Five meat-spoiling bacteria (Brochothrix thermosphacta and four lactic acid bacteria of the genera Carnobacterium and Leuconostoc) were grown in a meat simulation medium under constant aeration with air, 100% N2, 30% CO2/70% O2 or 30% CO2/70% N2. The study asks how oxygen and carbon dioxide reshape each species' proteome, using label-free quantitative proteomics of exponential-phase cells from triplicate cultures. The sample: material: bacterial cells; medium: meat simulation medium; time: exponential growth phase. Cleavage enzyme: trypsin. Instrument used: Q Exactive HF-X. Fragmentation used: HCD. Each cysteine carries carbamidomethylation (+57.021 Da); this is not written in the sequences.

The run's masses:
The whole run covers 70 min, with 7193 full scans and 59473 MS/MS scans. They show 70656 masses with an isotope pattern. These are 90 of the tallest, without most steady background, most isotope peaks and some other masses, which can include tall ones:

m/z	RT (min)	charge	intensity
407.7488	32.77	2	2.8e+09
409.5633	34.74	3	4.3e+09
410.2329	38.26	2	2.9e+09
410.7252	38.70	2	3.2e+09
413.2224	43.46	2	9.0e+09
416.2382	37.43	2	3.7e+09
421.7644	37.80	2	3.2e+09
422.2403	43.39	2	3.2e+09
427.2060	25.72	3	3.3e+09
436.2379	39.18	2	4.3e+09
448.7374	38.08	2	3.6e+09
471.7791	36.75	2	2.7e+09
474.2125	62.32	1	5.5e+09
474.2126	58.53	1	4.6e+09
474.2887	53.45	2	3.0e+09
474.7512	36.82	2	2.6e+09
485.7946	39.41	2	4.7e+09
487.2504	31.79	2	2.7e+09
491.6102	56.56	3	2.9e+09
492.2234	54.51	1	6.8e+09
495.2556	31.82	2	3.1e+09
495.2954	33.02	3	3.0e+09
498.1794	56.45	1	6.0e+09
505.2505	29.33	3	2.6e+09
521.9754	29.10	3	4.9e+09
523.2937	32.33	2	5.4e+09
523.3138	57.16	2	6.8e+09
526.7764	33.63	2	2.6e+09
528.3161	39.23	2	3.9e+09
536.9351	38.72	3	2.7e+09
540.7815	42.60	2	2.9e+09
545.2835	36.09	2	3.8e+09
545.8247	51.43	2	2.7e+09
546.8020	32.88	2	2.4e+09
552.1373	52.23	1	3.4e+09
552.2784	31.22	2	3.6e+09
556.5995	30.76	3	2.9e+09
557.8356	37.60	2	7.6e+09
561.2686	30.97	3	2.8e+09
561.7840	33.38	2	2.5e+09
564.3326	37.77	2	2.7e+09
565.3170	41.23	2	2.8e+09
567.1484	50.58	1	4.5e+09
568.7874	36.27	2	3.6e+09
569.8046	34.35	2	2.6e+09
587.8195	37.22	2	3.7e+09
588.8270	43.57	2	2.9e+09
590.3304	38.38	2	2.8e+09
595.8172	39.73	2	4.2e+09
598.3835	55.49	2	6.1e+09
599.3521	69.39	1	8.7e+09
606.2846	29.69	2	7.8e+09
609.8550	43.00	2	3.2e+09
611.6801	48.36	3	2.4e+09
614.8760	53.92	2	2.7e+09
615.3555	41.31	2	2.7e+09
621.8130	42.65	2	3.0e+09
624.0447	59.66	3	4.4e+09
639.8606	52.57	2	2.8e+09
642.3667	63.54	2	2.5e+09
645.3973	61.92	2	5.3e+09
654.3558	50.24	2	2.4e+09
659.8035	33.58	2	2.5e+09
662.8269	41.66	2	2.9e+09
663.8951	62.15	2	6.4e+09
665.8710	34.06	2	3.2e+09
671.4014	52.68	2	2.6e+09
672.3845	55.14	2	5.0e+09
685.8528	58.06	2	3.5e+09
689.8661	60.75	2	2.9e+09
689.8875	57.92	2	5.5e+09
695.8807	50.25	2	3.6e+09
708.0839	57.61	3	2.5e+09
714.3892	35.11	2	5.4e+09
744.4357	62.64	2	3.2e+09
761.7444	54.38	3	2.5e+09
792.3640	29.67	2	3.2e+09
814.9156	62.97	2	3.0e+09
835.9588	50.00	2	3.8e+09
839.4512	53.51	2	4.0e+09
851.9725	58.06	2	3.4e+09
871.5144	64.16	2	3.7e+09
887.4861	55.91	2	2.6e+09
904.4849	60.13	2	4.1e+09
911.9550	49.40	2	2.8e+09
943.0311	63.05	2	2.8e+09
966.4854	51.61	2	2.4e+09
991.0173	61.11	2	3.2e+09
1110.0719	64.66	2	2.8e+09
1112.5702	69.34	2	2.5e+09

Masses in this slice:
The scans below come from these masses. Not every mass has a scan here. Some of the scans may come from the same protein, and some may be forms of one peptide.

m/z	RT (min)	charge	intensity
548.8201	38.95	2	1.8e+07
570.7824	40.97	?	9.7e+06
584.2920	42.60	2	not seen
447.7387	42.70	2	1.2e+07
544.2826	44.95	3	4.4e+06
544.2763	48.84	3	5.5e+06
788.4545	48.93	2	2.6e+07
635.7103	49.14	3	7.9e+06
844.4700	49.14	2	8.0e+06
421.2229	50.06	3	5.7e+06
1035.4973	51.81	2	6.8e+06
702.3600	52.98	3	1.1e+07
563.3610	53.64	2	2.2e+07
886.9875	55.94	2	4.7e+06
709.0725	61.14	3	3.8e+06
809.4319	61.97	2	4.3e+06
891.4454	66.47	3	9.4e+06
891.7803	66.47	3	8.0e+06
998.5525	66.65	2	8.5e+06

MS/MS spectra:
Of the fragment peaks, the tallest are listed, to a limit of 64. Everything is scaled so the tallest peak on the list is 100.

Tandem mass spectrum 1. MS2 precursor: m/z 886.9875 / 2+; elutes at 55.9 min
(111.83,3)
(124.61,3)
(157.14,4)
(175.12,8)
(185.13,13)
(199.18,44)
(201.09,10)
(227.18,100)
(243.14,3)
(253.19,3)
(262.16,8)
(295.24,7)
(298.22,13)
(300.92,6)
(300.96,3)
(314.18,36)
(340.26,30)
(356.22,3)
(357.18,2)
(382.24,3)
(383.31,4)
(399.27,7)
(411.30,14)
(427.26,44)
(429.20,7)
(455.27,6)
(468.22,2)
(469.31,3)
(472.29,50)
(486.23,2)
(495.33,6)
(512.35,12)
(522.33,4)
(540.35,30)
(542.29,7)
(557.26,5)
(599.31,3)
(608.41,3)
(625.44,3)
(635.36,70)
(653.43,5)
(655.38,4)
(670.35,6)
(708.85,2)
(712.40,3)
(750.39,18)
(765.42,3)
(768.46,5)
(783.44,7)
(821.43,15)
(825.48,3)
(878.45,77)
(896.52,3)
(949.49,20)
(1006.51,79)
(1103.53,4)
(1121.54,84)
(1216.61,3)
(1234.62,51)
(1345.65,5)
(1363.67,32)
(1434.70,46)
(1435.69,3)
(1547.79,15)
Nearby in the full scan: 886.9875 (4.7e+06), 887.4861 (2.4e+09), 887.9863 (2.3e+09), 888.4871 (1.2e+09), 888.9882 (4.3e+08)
Peaks accounted for: none made
Proposed sequence: no confident match

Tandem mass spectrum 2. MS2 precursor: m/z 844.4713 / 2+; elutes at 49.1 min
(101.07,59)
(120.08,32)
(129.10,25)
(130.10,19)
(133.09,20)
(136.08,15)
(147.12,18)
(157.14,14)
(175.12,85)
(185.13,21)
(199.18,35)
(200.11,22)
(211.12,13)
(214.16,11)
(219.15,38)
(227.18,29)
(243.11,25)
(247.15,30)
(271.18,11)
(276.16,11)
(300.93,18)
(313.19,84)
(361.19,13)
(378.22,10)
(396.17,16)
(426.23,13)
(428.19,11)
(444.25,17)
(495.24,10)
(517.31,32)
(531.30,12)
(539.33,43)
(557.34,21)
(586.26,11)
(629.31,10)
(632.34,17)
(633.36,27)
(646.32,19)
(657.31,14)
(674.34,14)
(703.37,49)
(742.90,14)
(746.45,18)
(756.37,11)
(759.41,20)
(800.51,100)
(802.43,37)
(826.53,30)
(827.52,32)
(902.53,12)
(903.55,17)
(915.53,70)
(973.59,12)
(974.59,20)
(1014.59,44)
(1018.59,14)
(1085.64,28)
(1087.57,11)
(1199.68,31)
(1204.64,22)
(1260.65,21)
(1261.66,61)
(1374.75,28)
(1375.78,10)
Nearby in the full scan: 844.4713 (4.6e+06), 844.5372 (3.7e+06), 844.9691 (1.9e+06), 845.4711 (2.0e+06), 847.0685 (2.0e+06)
Peaks accounted for: y(9) (915.53), imm(Q) (101.07), y(7) (703.37), y(10) (1014.59), a(2) (219.15), y(8) (802.43), imm(F) (120.08), y(5) (517.31), y(12) (1199.68), b(2) (247.15), y(11) (1085.64), y(1)-H2O (129.10), y(1) (147.12), y(6) (632.34), b(6) (674.34), b(6)-NH3 (657.31), b(3) (361.19), b(7)-NH3 (756.37), y(2) (276.16), b(5)-NH3 (586.26)
Proposed sequence: VFNQNAVLVADGAIEK
Reliability: 90%
Source protein: Transcription antiterminator BglG (CKN69_02755, A0A2R8A4X4)

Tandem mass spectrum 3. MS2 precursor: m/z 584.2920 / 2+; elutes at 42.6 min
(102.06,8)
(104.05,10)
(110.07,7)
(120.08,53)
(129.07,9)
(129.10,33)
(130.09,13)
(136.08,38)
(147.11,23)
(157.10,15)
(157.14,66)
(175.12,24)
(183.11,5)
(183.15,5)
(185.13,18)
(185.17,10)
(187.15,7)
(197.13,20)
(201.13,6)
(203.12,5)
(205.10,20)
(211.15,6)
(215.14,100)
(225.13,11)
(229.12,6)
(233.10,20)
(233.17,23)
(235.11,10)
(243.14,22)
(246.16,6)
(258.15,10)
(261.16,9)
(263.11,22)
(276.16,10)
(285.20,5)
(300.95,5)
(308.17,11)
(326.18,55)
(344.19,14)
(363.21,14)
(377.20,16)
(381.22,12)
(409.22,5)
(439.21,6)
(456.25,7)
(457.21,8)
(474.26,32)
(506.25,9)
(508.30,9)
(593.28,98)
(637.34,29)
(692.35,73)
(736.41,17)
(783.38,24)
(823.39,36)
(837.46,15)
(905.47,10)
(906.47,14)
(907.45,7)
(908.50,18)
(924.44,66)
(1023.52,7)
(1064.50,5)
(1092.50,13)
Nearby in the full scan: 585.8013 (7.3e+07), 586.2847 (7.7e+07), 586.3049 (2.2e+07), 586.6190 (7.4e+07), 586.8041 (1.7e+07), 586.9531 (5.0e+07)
Peaks accounted for: a(2) (215.14), y(5) (593.28), y(6) (692.35), y(8) (924.44), b(3)-H2O (326.18), y(7) (823.39), y(1) (175.12), b(2) (243.14), TM-CO internal (205.10), TM internal (233.10), y(3) (377.20), b(3) (344.19), b(2)-H2O (225.13), imm(M) (104.05), y(4) (506.25), a(1) (102.06), y(2) (246.16)
Proposed sequence: EITMVSEMAR with an M+1 precursor
Reliability: 99%
Source protein: Transcription antiterminator BglG (CKN69_02755, A0A2R8A4X4)

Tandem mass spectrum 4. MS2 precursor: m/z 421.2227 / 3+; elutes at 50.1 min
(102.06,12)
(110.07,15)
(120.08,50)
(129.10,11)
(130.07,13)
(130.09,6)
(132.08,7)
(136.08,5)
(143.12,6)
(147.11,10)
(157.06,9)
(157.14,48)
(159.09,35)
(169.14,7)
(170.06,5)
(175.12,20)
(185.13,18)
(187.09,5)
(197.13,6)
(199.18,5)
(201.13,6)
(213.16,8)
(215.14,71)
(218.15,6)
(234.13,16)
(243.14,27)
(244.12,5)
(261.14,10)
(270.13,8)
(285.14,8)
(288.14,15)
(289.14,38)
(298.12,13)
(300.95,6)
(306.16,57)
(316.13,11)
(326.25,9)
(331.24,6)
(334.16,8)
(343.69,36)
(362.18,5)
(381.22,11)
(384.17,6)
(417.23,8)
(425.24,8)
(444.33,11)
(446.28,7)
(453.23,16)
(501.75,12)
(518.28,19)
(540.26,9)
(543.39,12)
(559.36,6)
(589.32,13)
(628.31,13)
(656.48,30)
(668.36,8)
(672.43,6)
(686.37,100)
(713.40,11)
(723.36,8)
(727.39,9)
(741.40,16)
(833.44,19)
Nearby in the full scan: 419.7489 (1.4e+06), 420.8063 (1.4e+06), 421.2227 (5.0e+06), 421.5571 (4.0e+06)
Peaks accounted for: y(6) (686.37), a(2) (215.14), WF-CO internal (306.16), imm(F) (120.08), y(6)(2+) (343.69), imm(W) (159.09), b(2) (243.14), y(4) (518.28), y(7) (833.44), FPAH internal (453.23), imm(H) (110.07), EW-CO internal (288.14), y(5) (589.32), EW-H2O internal (298.12), imm(E) (102.06), y(8)-NH3(2+) (501.75), y(3) (381.22), EW internal (316.13), y(1)-H2O (129.10), y(1) (147.11), PAHFS internal (540.26), HF internal (285.14), y(7)(2+) (417.23), y(6)-H2O (668.36), WF internal (334.16), y(1)-NH3 (130.09)
Proposed sequence: LEWFPAHFSK
Reliability: 99%
Source protein: ABC transporter ATP-binding protein (CKN69_08440, A0A7Z8G547)
Probable co-eluting peptide: AIIVIIAK, 2+, precursor 420.81. Ions: b(2) (185.13), y(2) (218.15), y(3) (331.24), y(4) (444.33), y(5) (543.39), y(6) (656.48)

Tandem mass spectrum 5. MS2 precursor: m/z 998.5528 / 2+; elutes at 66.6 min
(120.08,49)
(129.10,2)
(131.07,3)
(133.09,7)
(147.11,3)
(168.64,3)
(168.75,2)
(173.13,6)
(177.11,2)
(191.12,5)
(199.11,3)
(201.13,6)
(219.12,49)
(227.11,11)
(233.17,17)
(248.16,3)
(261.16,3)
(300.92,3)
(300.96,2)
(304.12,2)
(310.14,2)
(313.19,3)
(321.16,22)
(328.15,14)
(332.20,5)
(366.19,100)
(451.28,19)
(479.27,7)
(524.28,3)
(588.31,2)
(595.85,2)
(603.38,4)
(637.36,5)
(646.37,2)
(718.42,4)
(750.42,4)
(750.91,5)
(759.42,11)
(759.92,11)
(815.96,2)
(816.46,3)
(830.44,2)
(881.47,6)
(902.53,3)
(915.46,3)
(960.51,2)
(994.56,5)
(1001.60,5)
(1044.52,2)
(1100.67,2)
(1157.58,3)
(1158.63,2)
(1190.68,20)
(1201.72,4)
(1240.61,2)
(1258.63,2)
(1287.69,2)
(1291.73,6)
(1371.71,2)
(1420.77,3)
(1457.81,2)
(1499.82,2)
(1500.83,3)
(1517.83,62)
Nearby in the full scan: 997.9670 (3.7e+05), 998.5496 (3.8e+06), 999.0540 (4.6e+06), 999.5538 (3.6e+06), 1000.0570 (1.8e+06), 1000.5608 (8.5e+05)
Peaks accounted for: b(3) (366.19), y(13) (1517.83), imm(F) (120.08), b(2) (219.12), y(10) (1190.68), a(4) (451.28), FI-CO internal (233.17), PET internal (328.15), y(13)(2+) 13C (759.92), y(13)(2+) (759.42), PE internal (227.11), b(4) (479.27), y(11) (1291.73), y(7) (881.47), y(11)-H2O(2+) (637.36), y(13)-H2O(2+) 13C (750.91), a(2) (191.12), y(8) (994.56), AFI internal (332.20), y(13)-H2O(2+) (750.42), y(5) (603.38), y(6) (718.42), TP internal (199.11), y(14)(2+) 13C (816.46), FI internal (261.16), PETPV internal (524.28), y(1) (147.11), y(13)-H2O 13C (1500.83), y(12) (1420.77), y(13)-H2O (1499.82), y(14)(2+) (815.96), y(11)(2+) (646.37), y(10)(2+) (595.85), y(1)-H2O (129.10), PET-H2O internal (310.14), PVLYD internal (588.31)
Proposed sequence: FAFIPETPVLYDELTLK
Reliability: 99%
Source protein: ABC transporter ATP-binding protein (CKN69_08440, A0A7Z8G547)
Probable co-eluting peptide: SISTDYQTVVDIETALIK, 2+, precursor 998.54. Ions: b(2) (201.13), y(8) (902.53), y(9) (1001.60), y(10) (1100.67), y(11) (1201.72)

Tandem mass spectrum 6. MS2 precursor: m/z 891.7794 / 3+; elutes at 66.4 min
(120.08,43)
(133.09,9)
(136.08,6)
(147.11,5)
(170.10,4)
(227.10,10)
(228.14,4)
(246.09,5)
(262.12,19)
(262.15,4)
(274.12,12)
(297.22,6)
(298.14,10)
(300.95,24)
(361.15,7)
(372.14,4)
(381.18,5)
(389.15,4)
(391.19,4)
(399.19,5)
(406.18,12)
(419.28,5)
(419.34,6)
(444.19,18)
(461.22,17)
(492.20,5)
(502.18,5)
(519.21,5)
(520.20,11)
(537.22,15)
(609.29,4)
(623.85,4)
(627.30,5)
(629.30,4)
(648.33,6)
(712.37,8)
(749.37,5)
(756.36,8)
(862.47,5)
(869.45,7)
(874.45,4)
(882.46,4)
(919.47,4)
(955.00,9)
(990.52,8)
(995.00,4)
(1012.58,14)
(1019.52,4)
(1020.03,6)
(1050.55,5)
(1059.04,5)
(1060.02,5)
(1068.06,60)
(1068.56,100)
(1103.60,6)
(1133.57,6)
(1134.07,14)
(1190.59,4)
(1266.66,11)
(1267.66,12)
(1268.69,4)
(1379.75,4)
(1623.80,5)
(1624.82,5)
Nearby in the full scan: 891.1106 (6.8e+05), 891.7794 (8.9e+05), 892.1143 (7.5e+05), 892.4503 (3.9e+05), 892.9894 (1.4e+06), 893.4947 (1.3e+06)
Peaks accounted for: y(18)(2+) 13C (1068.56), y(18)(2+) (1068.06), imm(F) (120.08), b(5) (537.22), y(19)(2+) 13C (1134.07), b(3)-H2O (274.12), b(4) (406.18), y(10) 13C (1267.66), y(10) (1266.66), PEA internal (298.14), y(16)(2+) (955.00), y(8) (990.52), imm(Y) (136.08), y(17)(2+) 13C (1020.03), y(19)(2+) (1133.57), y(5) (648.33), y(9) (1103.60), y(7) (862.47), y(6) (749.37), y(18)-H2O(2+) (1059.04), PEAT internal (399.19), PEATLD internal (627.30), b(5)-H2O (519.21), y(1) (147.11), y(13) (1623.80), b(4)-NH3 (389.15), y(3) (391.19), y(17)(2+) (1019.52), y(15)(2+) (919.47), y(20)(2+) (1190.59), y(11) (1379.75)
Proposed sequence: GSFNMPEATLDEIYIQLTKEEDK with an M+2 precursor
Reliability: 99%
Source protein: ABC transporter ATP-binding protein (CKN69_08440, A0A7Z8G547)

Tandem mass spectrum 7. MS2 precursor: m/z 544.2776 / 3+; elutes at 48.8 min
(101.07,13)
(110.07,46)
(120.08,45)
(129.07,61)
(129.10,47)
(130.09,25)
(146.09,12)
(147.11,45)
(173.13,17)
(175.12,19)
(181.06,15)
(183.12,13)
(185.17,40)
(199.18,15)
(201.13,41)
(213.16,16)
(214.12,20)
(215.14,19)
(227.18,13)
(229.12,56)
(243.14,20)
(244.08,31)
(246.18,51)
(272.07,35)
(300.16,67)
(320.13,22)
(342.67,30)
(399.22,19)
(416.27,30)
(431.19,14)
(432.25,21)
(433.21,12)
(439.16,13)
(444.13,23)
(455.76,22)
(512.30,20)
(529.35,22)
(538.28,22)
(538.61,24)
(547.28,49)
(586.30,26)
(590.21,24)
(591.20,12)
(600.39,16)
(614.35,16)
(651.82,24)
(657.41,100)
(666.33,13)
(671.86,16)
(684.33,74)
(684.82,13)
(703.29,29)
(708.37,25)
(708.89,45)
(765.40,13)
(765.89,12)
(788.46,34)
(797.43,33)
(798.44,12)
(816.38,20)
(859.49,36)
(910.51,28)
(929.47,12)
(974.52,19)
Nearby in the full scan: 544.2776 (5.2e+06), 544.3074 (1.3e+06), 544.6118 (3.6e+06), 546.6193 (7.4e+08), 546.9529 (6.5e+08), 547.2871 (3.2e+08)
Peaks accounted for: y(6) (684.33), EV internal (229.12), y(2) (246.18), y(5) (547.28), y(1)-H2O (129.10), imm(H) (110.07), y(1) (147.11), imm(F) (120.08), EV-CO internal (201.13), b(2)-NH3 (272.07), y(7) (797.43), y(6)(2+) (342.67), b(6)-H2O (703.29), y(8) (910.51), y(1)-NH3 (130.09), b(5)-H2O (590.21), parent-NH3(3+) (538.61), b(4)-NH3 (444.13), parent-H2O(3+) (538.28), DGF internal (320.13), y(8)(2+) (455.76), y(4) (432.25), y(9)(2+) (512.30), b(7)-H2O (816.38), y(7)(2+) (399.22), y(12)(2+) (671.86), y(11)(2+) (614.35), IL-CO internal (199.18), IL internal (227.18), a(1) (101.07), HN[Deamidated]GE internal (439.16), y(6)-H2O (666.33), b(5)-NH3 (591.20), b(8)-H2O (929.47)
Proposed sequence: QCDGFILLHN[Deamidated]GEVK
Reliability: 99%
Source protein: ABC transporter ATP-binding protein (CKN69_08440, A0A7Z8G547)

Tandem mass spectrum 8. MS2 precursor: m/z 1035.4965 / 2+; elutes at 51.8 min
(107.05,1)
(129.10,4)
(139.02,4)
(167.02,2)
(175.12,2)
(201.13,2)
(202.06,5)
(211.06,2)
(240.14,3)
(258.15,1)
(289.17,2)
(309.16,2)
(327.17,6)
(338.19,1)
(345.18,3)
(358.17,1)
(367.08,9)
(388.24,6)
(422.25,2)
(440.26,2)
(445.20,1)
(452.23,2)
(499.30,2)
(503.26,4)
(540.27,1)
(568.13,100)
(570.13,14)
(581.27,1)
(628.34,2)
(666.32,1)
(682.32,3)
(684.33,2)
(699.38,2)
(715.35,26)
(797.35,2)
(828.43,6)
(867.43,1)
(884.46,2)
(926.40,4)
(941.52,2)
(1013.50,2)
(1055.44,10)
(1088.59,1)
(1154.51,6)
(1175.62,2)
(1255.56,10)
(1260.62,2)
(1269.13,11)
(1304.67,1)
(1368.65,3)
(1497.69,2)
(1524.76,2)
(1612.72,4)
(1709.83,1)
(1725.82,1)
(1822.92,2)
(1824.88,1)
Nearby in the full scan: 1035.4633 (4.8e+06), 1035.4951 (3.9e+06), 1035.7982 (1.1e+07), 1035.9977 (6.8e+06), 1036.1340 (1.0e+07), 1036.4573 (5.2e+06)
Peaks accounted for: y(8) (1055.44), y(10) (1255.56), b(4)-H2O (327.17), y(9) (1154.51), y(13) (1612.72), y(7) (926.40), y(5) (682.32), y(11) (1368.65), b(4) (345.18), b(3)-H2O (240.14), y(6) (797.35), y(1) (175.12), y(3) (452.23), b(7)-H2O (684.33), b(5)-H2O (440.26), y(12) (1497.69), IDE internal (358.17), b(3) (258.15), y(2) (338.19), SIDE internal (445.20), y(4) (581.27)
Proposed sequence: GSISIDELTVEEDTENYR
Reliability: 99%
Source protein: ABC transporter ATP-binding protein (CKN69_08440, A0A7Z8G547)

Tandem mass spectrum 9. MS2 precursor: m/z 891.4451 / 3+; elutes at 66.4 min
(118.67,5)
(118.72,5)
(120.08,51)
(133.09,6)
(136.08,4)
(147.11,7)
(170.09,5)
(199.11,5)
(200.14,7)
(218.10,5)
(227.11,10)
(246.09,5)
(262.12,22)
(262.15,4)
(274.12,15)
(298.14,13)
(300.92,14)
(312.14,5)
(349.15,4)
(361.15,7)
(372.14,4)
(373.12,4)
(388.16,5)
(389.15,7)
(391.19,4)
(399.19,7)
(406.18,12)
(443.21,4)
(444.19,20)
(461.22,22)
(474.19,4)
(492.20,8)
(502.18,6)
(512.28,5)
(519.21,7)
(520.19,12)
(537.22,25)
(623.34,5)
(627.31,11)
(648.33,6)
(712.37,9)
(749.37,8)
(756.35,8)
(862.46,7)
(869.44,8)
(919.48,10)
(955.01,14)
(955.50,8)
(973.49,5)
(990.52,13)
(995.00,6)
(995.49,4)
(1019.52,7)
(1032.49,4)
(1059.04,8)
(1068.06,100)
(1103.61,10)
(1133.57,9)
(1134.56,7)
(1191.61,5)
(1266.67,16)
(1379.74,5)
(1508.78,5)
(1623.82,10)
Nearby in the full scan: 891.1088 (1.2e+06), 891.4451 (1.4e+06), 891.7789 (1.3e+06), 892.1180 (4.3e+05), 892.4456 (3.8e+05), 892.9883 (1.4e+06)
Peaks accounted for: y(18)(2+) (1068.06), imm(F) (120.08), b(5) (537.22), FN internal (262.12), y(10) (1266.67), b(3)-H2O (274.12), y(16)(2+) (955.01), y(8) (990.52), PEA internal (298.14), b(5)-NH3 (520.19), b(4) (406.18), y(13) (1623.82), y(9) (1103.61), PE internal (227.11), y(15)(2+) (919.48), y(19)(2+) (1133.57), y(6) (749.37), y(18)-H2O(2+) (1059.04), y(7) (862.46), y(17)(2+) (1019.52), b(4)-NH3 (389.15), y(1) (147.11), PEAT internal (399.19), b(5)-H2O (519.21), y(5) (648.33), NM internal (246.09), y(11) (1379.74), y(8)-NH3 (973.49), y(12) (1508.78), NM-CO internal (218.10), PEATL internal (512.28), b(4)-H2O (388.16), PE-CO internal (199.11), y(3) (391.19), imm(Y) (136.08), SFN internal (349.15)
Proposed sequence: GSFNMPEATLDEIYIQLTKEEDK with an M+1 precursor
Reliability: 99%
Source protein: ABC transporter ATP-binding protein (CKN69_08440, A0A7Z8G547)

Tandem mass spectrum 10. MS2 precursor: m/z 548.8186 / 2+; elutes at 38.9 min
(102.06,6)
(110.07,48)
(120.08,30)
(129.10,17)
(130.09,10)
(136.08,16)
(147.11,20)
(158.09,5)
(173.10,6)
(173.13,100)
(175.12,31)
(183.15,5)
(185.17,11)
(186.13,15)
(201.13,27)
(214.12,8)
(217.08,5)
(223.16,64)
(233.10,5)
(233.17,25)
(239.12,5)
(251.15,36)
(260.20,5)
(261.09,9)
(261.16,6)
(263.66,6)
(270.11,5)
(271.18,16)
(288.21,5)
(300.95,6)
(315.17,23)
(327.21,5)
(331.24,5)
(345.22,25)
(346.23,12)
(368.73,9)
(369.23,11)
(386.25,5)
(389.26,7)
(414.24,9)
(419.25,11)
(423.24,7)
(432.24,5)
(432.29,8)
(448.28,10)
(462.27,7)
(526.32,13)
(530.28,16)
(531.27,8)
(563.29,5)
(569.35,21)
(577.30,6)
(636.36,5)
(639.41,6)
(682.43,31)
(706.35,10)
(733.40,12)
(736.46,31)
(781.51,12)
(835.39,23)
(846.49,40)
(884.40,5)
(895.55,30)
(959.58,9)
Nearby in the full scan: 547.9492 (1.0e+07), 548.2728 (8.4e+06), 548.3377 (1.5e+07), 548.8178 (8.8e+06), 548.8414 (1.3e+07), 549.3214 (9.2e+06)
Peaks accounted for: a(2) (223.16), imm(H) (110.07), y(8) (846.49), b(2) (251.15), y(3) (345.22), y(1) (147.11), y(1)-H2O (129.10), b(3)-H2O (346.23), y(7) (733.40), y(1)-NH3 (130.09), y(9) (959.58), y(4)-H2O (414.24), y(3)-H2O (327.21), y(5) (563.29)
Proposed sequence: HIIGLMSPTK
Reliability: 99%
Source protein: ABC transporter ATP-binding protein (CKN69_08440, A0A7Z8G547)
Probable co-eluting peptide: SLNVIHTALK, 2+, precursor 548.34. Ions: b(2) (201.13), y(2) (260.20), b(3) (315.17), y(3) (331.24), y(4) (432.29), y(5) (569.35), y(6) (682.43), y(7) (781.51), y(8) (895.55)

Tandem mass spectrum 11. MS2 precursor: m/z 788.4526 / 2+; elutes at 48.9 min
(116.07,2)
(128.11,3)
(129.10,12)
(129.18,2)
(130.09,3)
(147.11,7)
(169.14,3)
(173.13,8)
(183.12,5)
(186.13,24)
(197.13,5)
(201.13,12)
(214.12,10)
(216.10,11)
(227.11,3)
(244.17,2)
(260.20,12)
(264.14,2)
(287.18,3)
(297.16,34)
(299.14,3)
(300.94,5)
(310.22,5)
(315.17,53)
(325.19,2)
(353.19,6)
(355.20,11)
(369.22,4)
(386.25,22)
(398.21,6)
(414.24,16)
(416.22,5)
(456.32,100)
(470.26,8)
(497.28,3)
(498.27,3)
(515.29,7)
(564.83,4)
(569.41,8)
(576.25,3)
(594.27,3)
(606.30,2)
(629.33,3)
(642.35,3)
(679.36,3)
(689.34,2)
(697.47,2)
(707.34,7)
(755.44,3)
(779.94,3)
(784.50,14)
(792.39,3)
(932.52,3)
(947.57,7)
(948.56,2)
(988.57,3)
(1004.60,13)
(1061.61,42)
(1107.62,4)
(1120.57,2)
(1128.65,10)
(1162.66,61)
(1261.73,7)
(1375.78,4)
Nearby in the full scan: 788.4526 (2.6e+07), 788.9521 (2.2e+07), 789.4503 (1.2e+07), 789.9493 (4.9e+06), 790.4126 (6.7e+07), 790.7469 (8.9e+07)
Peaks accounted for: y(4) (456.32), y(11) (1162.66), b(3) (315.17), y(10) (1061.61), b(3)-H2O (297.16), NV-CO internal (186.13), a(4) (386.25), b(4) (414.24), y(7) (784.50), y(9) (1004.60), y(2) (260.20), b(2) (201.13), y(1)-H2O (129.10), TN internal (216.10), NV internal (214.12), y(5) (569.41), a(2) (173.13), y(8) (947.57), y(1) (147.11), y(12) (1261.73), b(5) (515.29), b(2)-H2O (183.12), IPV internal (310.22), PV internal (197.13), TNVT internal (416.22), y(13) (1375.78), y(1)-NH3 (130.09), a(3) (287.18), parent-NH3(2+) (779.94), b(5)-H2O (497.28), PV-CO internal (169.14), b(5)-NH3 (498.27), b(7) (629.33), b(8) (792.39), y(6) (697.47), b(11) (1120.57)
Proposed sequence: VTNVTGGYSQIPVLK
Reliability: 99%
Source protein: ABC transporter ATP-binding protein (CKN69_08440, A0A7Z8G547)

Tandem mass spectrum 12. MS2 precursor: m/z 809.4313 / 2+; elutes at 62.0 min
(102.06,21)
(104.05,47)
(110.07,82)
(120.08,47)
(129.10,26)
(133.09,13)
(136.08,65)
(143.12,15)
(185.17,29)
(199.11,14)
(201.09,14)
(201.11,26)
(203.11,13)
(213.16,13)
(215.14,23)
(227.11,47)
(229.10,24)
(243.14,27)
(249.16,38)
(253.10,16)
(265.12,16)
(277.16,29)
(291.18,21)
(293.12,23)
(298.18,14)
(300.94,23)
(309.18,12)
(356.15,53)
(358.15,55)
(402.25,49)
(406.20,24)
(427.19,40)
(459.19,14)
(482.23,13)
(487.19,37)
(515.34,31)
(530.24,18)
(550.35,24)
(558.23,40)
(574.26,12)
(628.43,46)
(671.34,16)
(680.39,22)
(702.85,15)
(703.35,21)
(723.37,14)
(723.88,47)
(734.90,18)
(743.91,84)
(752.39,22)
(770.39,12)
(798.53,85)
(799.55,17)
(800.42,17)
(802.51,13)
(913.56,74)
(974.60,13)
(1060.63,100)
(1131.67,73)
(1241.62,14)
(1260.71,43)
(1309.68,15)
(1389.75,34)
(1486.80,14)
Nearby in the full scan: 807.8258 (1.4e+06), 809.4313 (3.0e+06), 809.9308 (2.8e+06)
Peaks accounted for: y(10) (1060.63), y(8) (798.53), y(14)(2+) (743.91), y(9) (913.56), y(11) (1131.67), b(3) (358.15), PEE internal (356.15), y(4) (402.25), imm(F) (120.08), imm(M) (104.05), PE internal (227.11), y(6) (628.43), y(12) (1260.71), b(5) (558.23), PEEA internal (427.19), b(4) (487.19), y(13) (1389.75), y(5) (515.34), a(2) (201.11), b(2) (229.10), imm(E) (102.06), a(5) (530.24), y(14)-H2O(2+) (734.90), parent-H2O(2+) (800.42), y(14) (1486.80), PE-CO internal (199.11), EA internal (201.09), a(4) (459.19), PEEAF internal (574.26)
Proposed sequence: MPEEAFDGILLGGLR
Reliability: 99%
Source protein: DUF3324 domain-containing protein (CKN69_04400, A0A7Z8D149)

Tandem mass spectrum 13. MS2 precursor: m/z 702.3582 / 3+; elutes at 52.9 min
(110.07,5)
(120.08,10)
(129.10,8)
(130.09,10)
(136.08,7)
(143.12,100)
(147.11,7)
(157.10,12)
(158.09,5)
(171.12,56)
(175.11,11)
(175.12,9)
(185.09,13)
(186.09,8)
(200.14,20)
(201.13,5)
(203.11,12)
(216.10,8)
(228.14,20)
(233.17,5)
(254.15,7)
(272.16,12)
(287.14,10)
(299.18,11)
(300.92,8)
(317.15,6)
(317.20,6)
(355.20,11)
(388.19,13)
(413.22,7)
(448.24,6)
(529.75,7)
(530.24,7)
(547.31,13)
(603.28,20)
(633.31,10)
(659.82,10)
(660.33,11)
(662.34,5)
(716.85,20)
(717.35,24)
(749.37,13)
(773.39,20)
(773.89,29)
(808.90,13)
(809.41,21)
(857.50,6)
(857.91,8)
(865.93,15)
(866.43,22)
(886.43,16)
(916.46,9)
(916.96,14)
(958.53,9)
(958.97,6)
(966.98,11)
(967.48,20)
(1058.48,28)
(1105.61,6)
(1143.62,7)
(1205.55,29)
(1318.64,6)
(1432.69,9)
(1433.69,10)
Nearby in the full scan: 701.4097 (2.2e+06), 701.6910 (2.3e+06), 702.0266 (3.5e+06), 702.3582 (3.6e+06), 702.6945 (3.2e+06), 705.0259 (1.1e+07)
Peaks accounted for: none made
Proposed sequence: unknown

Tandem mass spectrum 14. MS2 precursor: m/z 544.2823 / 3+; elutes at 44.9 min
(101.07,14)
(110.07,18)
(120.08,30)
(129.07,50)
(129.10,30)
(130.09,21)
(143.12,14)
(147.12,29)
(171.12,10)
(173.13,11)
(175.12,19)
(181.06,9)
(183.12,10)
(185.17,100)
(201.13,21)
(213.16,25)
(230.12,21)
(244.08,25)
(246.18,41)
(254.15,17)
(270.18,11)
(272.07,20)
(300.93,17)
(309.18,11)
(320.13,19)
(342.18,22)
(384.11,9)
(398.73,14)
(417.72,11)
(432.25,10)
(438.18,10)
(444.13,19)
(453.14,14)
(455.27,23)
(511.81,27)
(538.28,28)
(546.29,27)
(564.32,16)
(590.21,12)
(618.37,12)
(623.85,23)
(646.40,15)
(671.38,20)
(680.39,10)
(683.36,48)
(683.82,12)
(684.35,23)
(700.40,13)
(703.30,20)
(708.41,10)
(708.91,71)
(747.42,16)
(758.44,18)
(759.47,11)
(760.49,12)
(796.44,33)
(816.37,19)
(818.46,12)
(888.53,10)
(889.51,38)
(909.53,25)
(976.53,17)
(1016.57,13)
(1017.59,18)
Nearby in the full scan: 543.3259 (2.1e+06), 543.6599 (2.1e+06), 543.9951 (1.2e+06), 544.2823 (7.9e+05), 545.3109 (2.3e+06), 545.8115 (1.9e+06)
Peaks accounted for: y(6) (683.36), y(2) (246.18), y(7) (796.44), y(1)-H2O (129.10), imm(F) (120.08), y(1) (147.12), parent-NH3(3+) (538.28), y(5) (546.29), y(9)(2+) (511.81), y(8) (909.53), y(8)(2+) (455.27), y(6)(2+) (342.18), y(1)-NH3 (130.09), b(6)-H2O (703.30), b(2)-NH3 (272.07), y(12)(2+) (671.38), b(7)-H2O (816.37), b(4)-NH3 (444.13), DGF internal (320.13), imm(H) (110.07), y(7)(2+) (398.73), a(1) (101.07), b(5)-H2O (590.21), b(12)-H2O(2+) (683.82), y(4) (432.25), HNGE internal (438.18)
Proposed sequence: QCDGFILLHNGEVK with an M+1 precursor
Reliability: 99%
Source protein: ABC transporter ATP-binding protein (CKN69_08440, A0A7Z8G547)

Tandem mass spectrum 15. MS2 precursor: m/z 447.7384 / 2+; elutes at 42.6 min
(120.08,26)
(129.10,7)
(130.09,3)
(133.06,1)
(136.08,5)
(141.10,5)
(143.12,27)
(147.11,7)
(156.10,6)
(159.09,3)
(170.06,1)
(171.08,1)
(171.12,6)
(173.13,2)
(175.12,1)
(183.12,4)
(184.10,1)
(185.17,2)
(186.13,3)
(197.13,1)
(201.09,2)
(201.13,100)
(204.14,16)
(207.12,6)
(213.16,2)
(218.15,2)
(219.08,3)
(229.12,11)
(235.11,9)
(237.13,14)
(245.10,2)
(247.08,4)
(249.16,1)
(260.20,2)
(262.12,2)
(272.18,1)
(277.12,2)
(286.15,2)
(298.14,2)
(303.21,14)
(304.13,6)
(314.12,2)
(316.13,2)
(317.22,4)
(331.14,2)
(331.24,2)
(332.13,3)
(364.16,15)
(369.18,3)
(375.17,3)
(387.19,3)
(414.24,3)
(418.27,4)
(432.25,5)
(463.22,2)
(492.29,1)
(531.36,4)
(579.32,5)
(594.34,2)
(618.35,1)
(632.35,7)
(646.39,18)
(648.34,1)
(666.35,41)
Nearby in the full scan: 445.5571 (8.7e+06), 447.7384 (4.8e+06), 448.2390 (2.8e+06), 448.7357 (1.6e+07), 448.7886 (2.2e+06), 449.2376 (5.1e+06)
Peaks accounted for: a(2) (201.13), y(6) (666.35), imm(F) (120.08), y(2) (204.14), SFE internal (364.16), y(3) (303.21), b(2) (229.12), SF internal (235.11), y(1)-H2O (129.10), y(1) (147.11), SF-CO internal (207.12), y(4) (432.25), y(5) (579.32), y(4)-H2O (414.24), y(1)-NH3 (130.09), y(2)-H2O (186.13), EVG internal (286.15), b(4) (463.22), b(3)-H2O (298.14), FE internal (277.12), y(6)-H2O (648.34)
Proposed sequence: DISFEVGK
Reliability: 99%
Source protein: ABC transporter ATP-binding protein (CKN69_08440, A0A7Z8G547)

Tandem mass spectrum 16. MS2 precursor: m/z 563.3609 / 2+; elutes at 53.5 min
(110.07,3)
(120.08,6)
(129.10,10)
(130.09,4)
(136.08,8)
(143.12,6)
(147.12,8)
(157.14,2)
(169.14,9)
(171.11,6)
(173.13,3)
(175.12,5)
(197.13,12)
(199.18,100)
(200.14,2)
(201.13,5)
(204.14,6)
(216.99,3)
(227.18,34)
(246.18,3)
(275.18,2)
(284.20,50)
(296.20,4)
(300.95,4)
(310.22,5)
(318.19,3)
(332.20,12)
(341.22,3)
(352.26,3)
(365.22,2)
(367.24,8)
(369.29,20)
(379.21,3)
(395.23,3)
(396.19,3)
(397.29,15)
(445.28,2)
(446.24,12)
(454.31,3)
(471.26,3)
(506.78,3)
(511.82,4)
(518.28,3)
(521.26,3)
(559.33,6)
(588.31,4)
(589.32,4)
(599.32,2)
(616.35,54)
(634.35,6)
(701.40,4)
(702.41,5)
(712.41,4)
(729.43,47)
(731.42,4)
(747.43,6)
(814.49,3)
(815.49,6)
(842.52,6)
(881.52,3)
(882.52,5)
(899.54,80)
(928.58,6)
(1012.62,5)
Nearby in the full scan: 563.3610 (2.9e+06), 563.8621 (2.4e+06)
Peaks accounted for: a(2) (199.18), y(10) (899.54), y(7) (616.35), b(3) (284.20), y(8) (729.43), b(2) (227.18), a(4) (369.29), b(4) (397.29), y(4) (332.20), y(5) (446.24), y(1)-H2O (129.10), y(1) (147.12), y(6) (559.33), y(9) (842.52), IG internal (171.11), IG-CO internal (143.12), y(2) (204.14), y(10)-NH3 (882.52), y(11) (1012.62), y(1)-NH3 (130.09), y(8)-NH3 (712.41), GLIG internal (341.22), y(3) (275.18), y(7)-NH3 (599.32), y(8)(2+) (365.22)
Proposed sequence: LIGLIGLNGAGK
Reliability: 99%
Source protein: ABC transporter ATP-binding protein (CKN69_08440, A0A7Z8G547)

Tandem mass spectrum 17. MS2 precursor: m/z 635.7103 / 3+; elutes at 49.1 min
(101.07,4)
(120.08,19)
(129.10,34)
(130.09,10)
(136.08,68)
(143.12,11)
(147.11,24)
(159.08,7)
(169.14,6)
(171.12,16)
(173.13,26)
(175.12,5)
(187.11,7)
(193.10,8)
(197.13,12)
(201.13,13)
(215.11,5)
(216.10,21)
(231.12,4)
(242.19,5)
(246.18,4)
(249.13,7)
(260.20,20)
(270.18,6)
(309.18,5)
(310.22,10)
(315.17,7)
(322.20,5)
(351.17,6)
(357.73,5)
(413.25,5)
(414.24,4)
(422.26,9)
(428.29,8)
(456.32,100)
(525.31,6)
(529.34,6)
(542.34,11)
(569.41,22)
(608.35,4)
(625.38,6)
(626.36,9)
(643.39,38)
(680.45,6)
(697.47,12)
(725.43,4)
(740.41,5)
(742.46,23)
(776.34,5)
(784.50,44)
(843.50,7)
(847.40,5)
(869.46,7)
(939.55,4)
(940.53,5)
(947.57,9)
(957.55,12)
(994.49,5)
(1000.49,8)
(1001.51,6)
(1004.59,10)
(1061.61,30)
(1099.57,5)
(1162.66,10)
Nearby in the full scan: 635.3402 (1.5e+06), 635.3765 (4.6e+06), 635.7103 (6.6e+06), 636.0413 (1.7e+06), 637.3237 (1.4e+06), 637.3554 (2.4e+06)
Peaks accounted for: y(4) (456.32), imm(Y) (136.08), y(7) (784.50), b(6) (643.39), y(1)-H2O (129.10), y(10) (1061.61), a(2) (173.13), y(1) (147.11), b(7) (742.46), y(5) (569.41), TN internal (216.10), y(2) (260.20), b(2) (201.13), PV internal (197.13), y(6) (697.47), b(10) (957.55), y(1)-NH3 (130.09), y(9) (1004.59), y(11) (1162.66), b(6)-NH3 (626.36), b(8)(2+) (422.26), y(8) (947.57), b(4) (428.29), TG internal (159.08), VTN internal (315.17), b(8) (843.50), b(6)-H2O (625.38), PV-CO internal (169.14), b(5) (529.34), y(2)-H2O (242.19), b(8)-H2O(2+) (413.25), b(6)(2+) (322.20), b(10)-H2O (939.55), VTNV internal (414.24), imm(Q) (101.07), b(7)-NH3 (725.43)
Proposed sequence: SLKVTNVTGGYSQIPVLK with an M+1 precursor
Reliability: 99%
Source protein: ABC transporter ATP-binding protein (CKN69_08440, A0A7Z8G547)

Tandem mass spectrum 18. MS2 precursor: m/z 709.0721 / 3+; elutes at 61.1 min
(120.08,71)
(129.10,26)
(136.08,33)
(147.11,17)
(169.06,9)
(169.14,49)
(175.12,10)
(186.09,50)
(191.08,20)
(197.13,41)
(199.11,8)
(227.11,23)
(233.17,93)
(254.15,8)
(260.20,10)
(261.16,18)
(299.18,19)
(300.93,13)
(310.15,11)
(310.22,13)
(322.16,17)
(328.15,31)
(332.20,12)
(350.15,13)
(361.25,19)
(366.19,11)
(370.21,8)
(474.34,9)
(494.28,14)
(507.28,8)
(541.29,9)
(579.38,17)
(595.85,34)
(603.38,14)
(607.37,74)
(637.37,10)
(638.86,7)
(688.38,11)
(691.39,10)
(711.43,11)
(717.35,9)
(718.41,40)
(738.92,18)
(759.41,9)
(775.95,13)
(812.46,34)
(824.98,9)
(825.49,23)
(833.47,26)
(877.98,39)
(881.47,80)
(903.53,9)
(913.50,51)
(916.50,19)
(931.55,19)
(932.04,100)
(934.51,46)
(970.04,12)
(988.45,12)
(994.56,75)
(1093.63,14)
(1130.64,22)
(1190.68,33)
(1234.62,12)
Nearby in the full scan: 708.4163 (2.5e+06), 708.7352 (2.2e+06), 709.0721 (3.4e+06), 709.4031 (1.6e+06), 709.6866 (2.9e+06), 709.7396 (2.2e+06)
Peaks accounted for: FI-CO internal (233.17), y(7) (881.47), y(8) (994.56), b(5) (607.37), imm(F) (120.08), PV-CO internal (169.14), b(8) (934.51), PV internal (197.13), y(6) (718.41), y(10)(2+) (595.85), imm(Y) (136.08), y(10) (1190.68), PET internal (328.15), y(1)-H2O (129.10), b(7) (833.47), PE internal (227.11), b(10) (1130.64), y(3) (361.25), b(8)-H2O (916.50), FI internal (261.16), a(5) (579.38), y(1) (147.11), y(9) (1093.63), b(4) (494.28), y(5) (603.38), PVL internal (310.22), AFI internal (332.20), FAF internal (366.19), PET-H2O internal (310.15), y(11)-H2O(2+) (637.37), y(2) (260.20), PVLYDE internal (717.35), y(4) (474.34), b(9)-H2O(2+) (507.28), TP internal (199.11)
Proposed sequence: KFAFIPETPVLYDELTLK with an M+1 precursor
Reliability: 99%
Source protein: ABC transporter ATP-binding protein (CKN69_08440, A0A7Z8G547)

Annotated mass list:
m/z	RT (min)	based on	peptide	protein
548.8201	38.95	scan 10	HIIGLMSPTK	ABC transporter ATP-binding protein (A0A7Z8G547)
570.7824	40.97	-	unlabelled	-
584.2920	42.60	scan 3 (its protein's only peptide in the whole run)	EITMVSEMAR with an M+1 precursor	Transcription antiterminator BglG (A0A2R8A4X4) (rests on one peptide)
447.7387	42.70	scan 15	DISFEVGK	ABC transporter ATP-binding protein (A0A7Z8G547)
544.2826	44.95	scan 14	QCDGFILLHNGEVK with an M+1 precursor	ABC transporter ATP-binding protein (A0A7Z8G547)
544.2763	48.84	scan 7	QCDGFILLHN[Deamidated]GEVK	ABC transporter ATP-binding protein (A0A7Z8G547)
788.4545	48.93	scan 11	VTNVTGGYSQIPVLK	ABC transporter ATP-binding protein (A0A7Z8G547)
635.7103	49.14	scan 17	SLKVTNVTGGYSQIPVLK with an M+1 precursor	ABC transporter ATP-binding protein (A0A7Z8G547)
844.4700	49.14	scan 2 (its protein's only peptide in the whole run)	VFNQNAVLVADGAIEK	Transcription antiterminator BglG (A0A2R8A4X4) (rests on one peptide)
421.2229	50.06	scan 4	LEWFPAHFSK	ABC transporter ATP-binding protein (A0A7Z8G547)
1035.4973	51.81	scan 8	GSISIDELTVEEDTENYR	ABC transporter ATP-binding protein (A0A7Z8G547)
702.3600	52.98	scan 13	unlabelled	-
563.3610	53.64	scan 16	LIGLIGLNGAGK	ABC transporter ATP-binding protein (A0A7Z8G547)
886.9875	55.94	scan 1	unlabelled	-
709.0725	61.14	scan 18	KFAFIPETPVLYDELTLK with an M+1 precursor	ABC transporter ATP-binding protein (A0A7Z8G547)
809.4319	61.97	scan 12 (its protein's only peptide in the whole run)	MPEEAFDGILLGGLR	DUF3324 domain-containing protein (A0A7Z8D149) (rests on one peptide)
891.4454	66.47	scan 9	GSFNMPEATLDEIYIQLTKEEDK with an M+1 precursor	ABC transporter ATP-binding protein (A0A7Z8G547)
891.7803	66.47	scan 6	GSFNMPEATLDEIYIQLTKEEDK with an M+2 precursor	ABC transporter ATP-binding protein (A0A7Z8G547)
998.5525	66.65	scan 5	FAFIPETPVLYDELTLK	ABC transporter ATP-binding protein (A0A7Z8G547)

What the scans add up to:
- Scans 2 and 3: 2 peptides of Transcription antiterminator BglG (CKN69_02755, A0A2R8A4X4). These scans cover residues 6-21 and 173-182 of its 276 residues.
- Scans 4, 5, 6, 7, 8, 9, 10, 11, 14, 15, 16, 17 and 18: 11 peptides of ABC transporter ATP-binding protein (CKN69_08440, A0A7Z8G547). These scans cover residues 2-27, 30-41, 47-74, 76-93, 127-136, 199-212 and 222-244 of its 244 residues.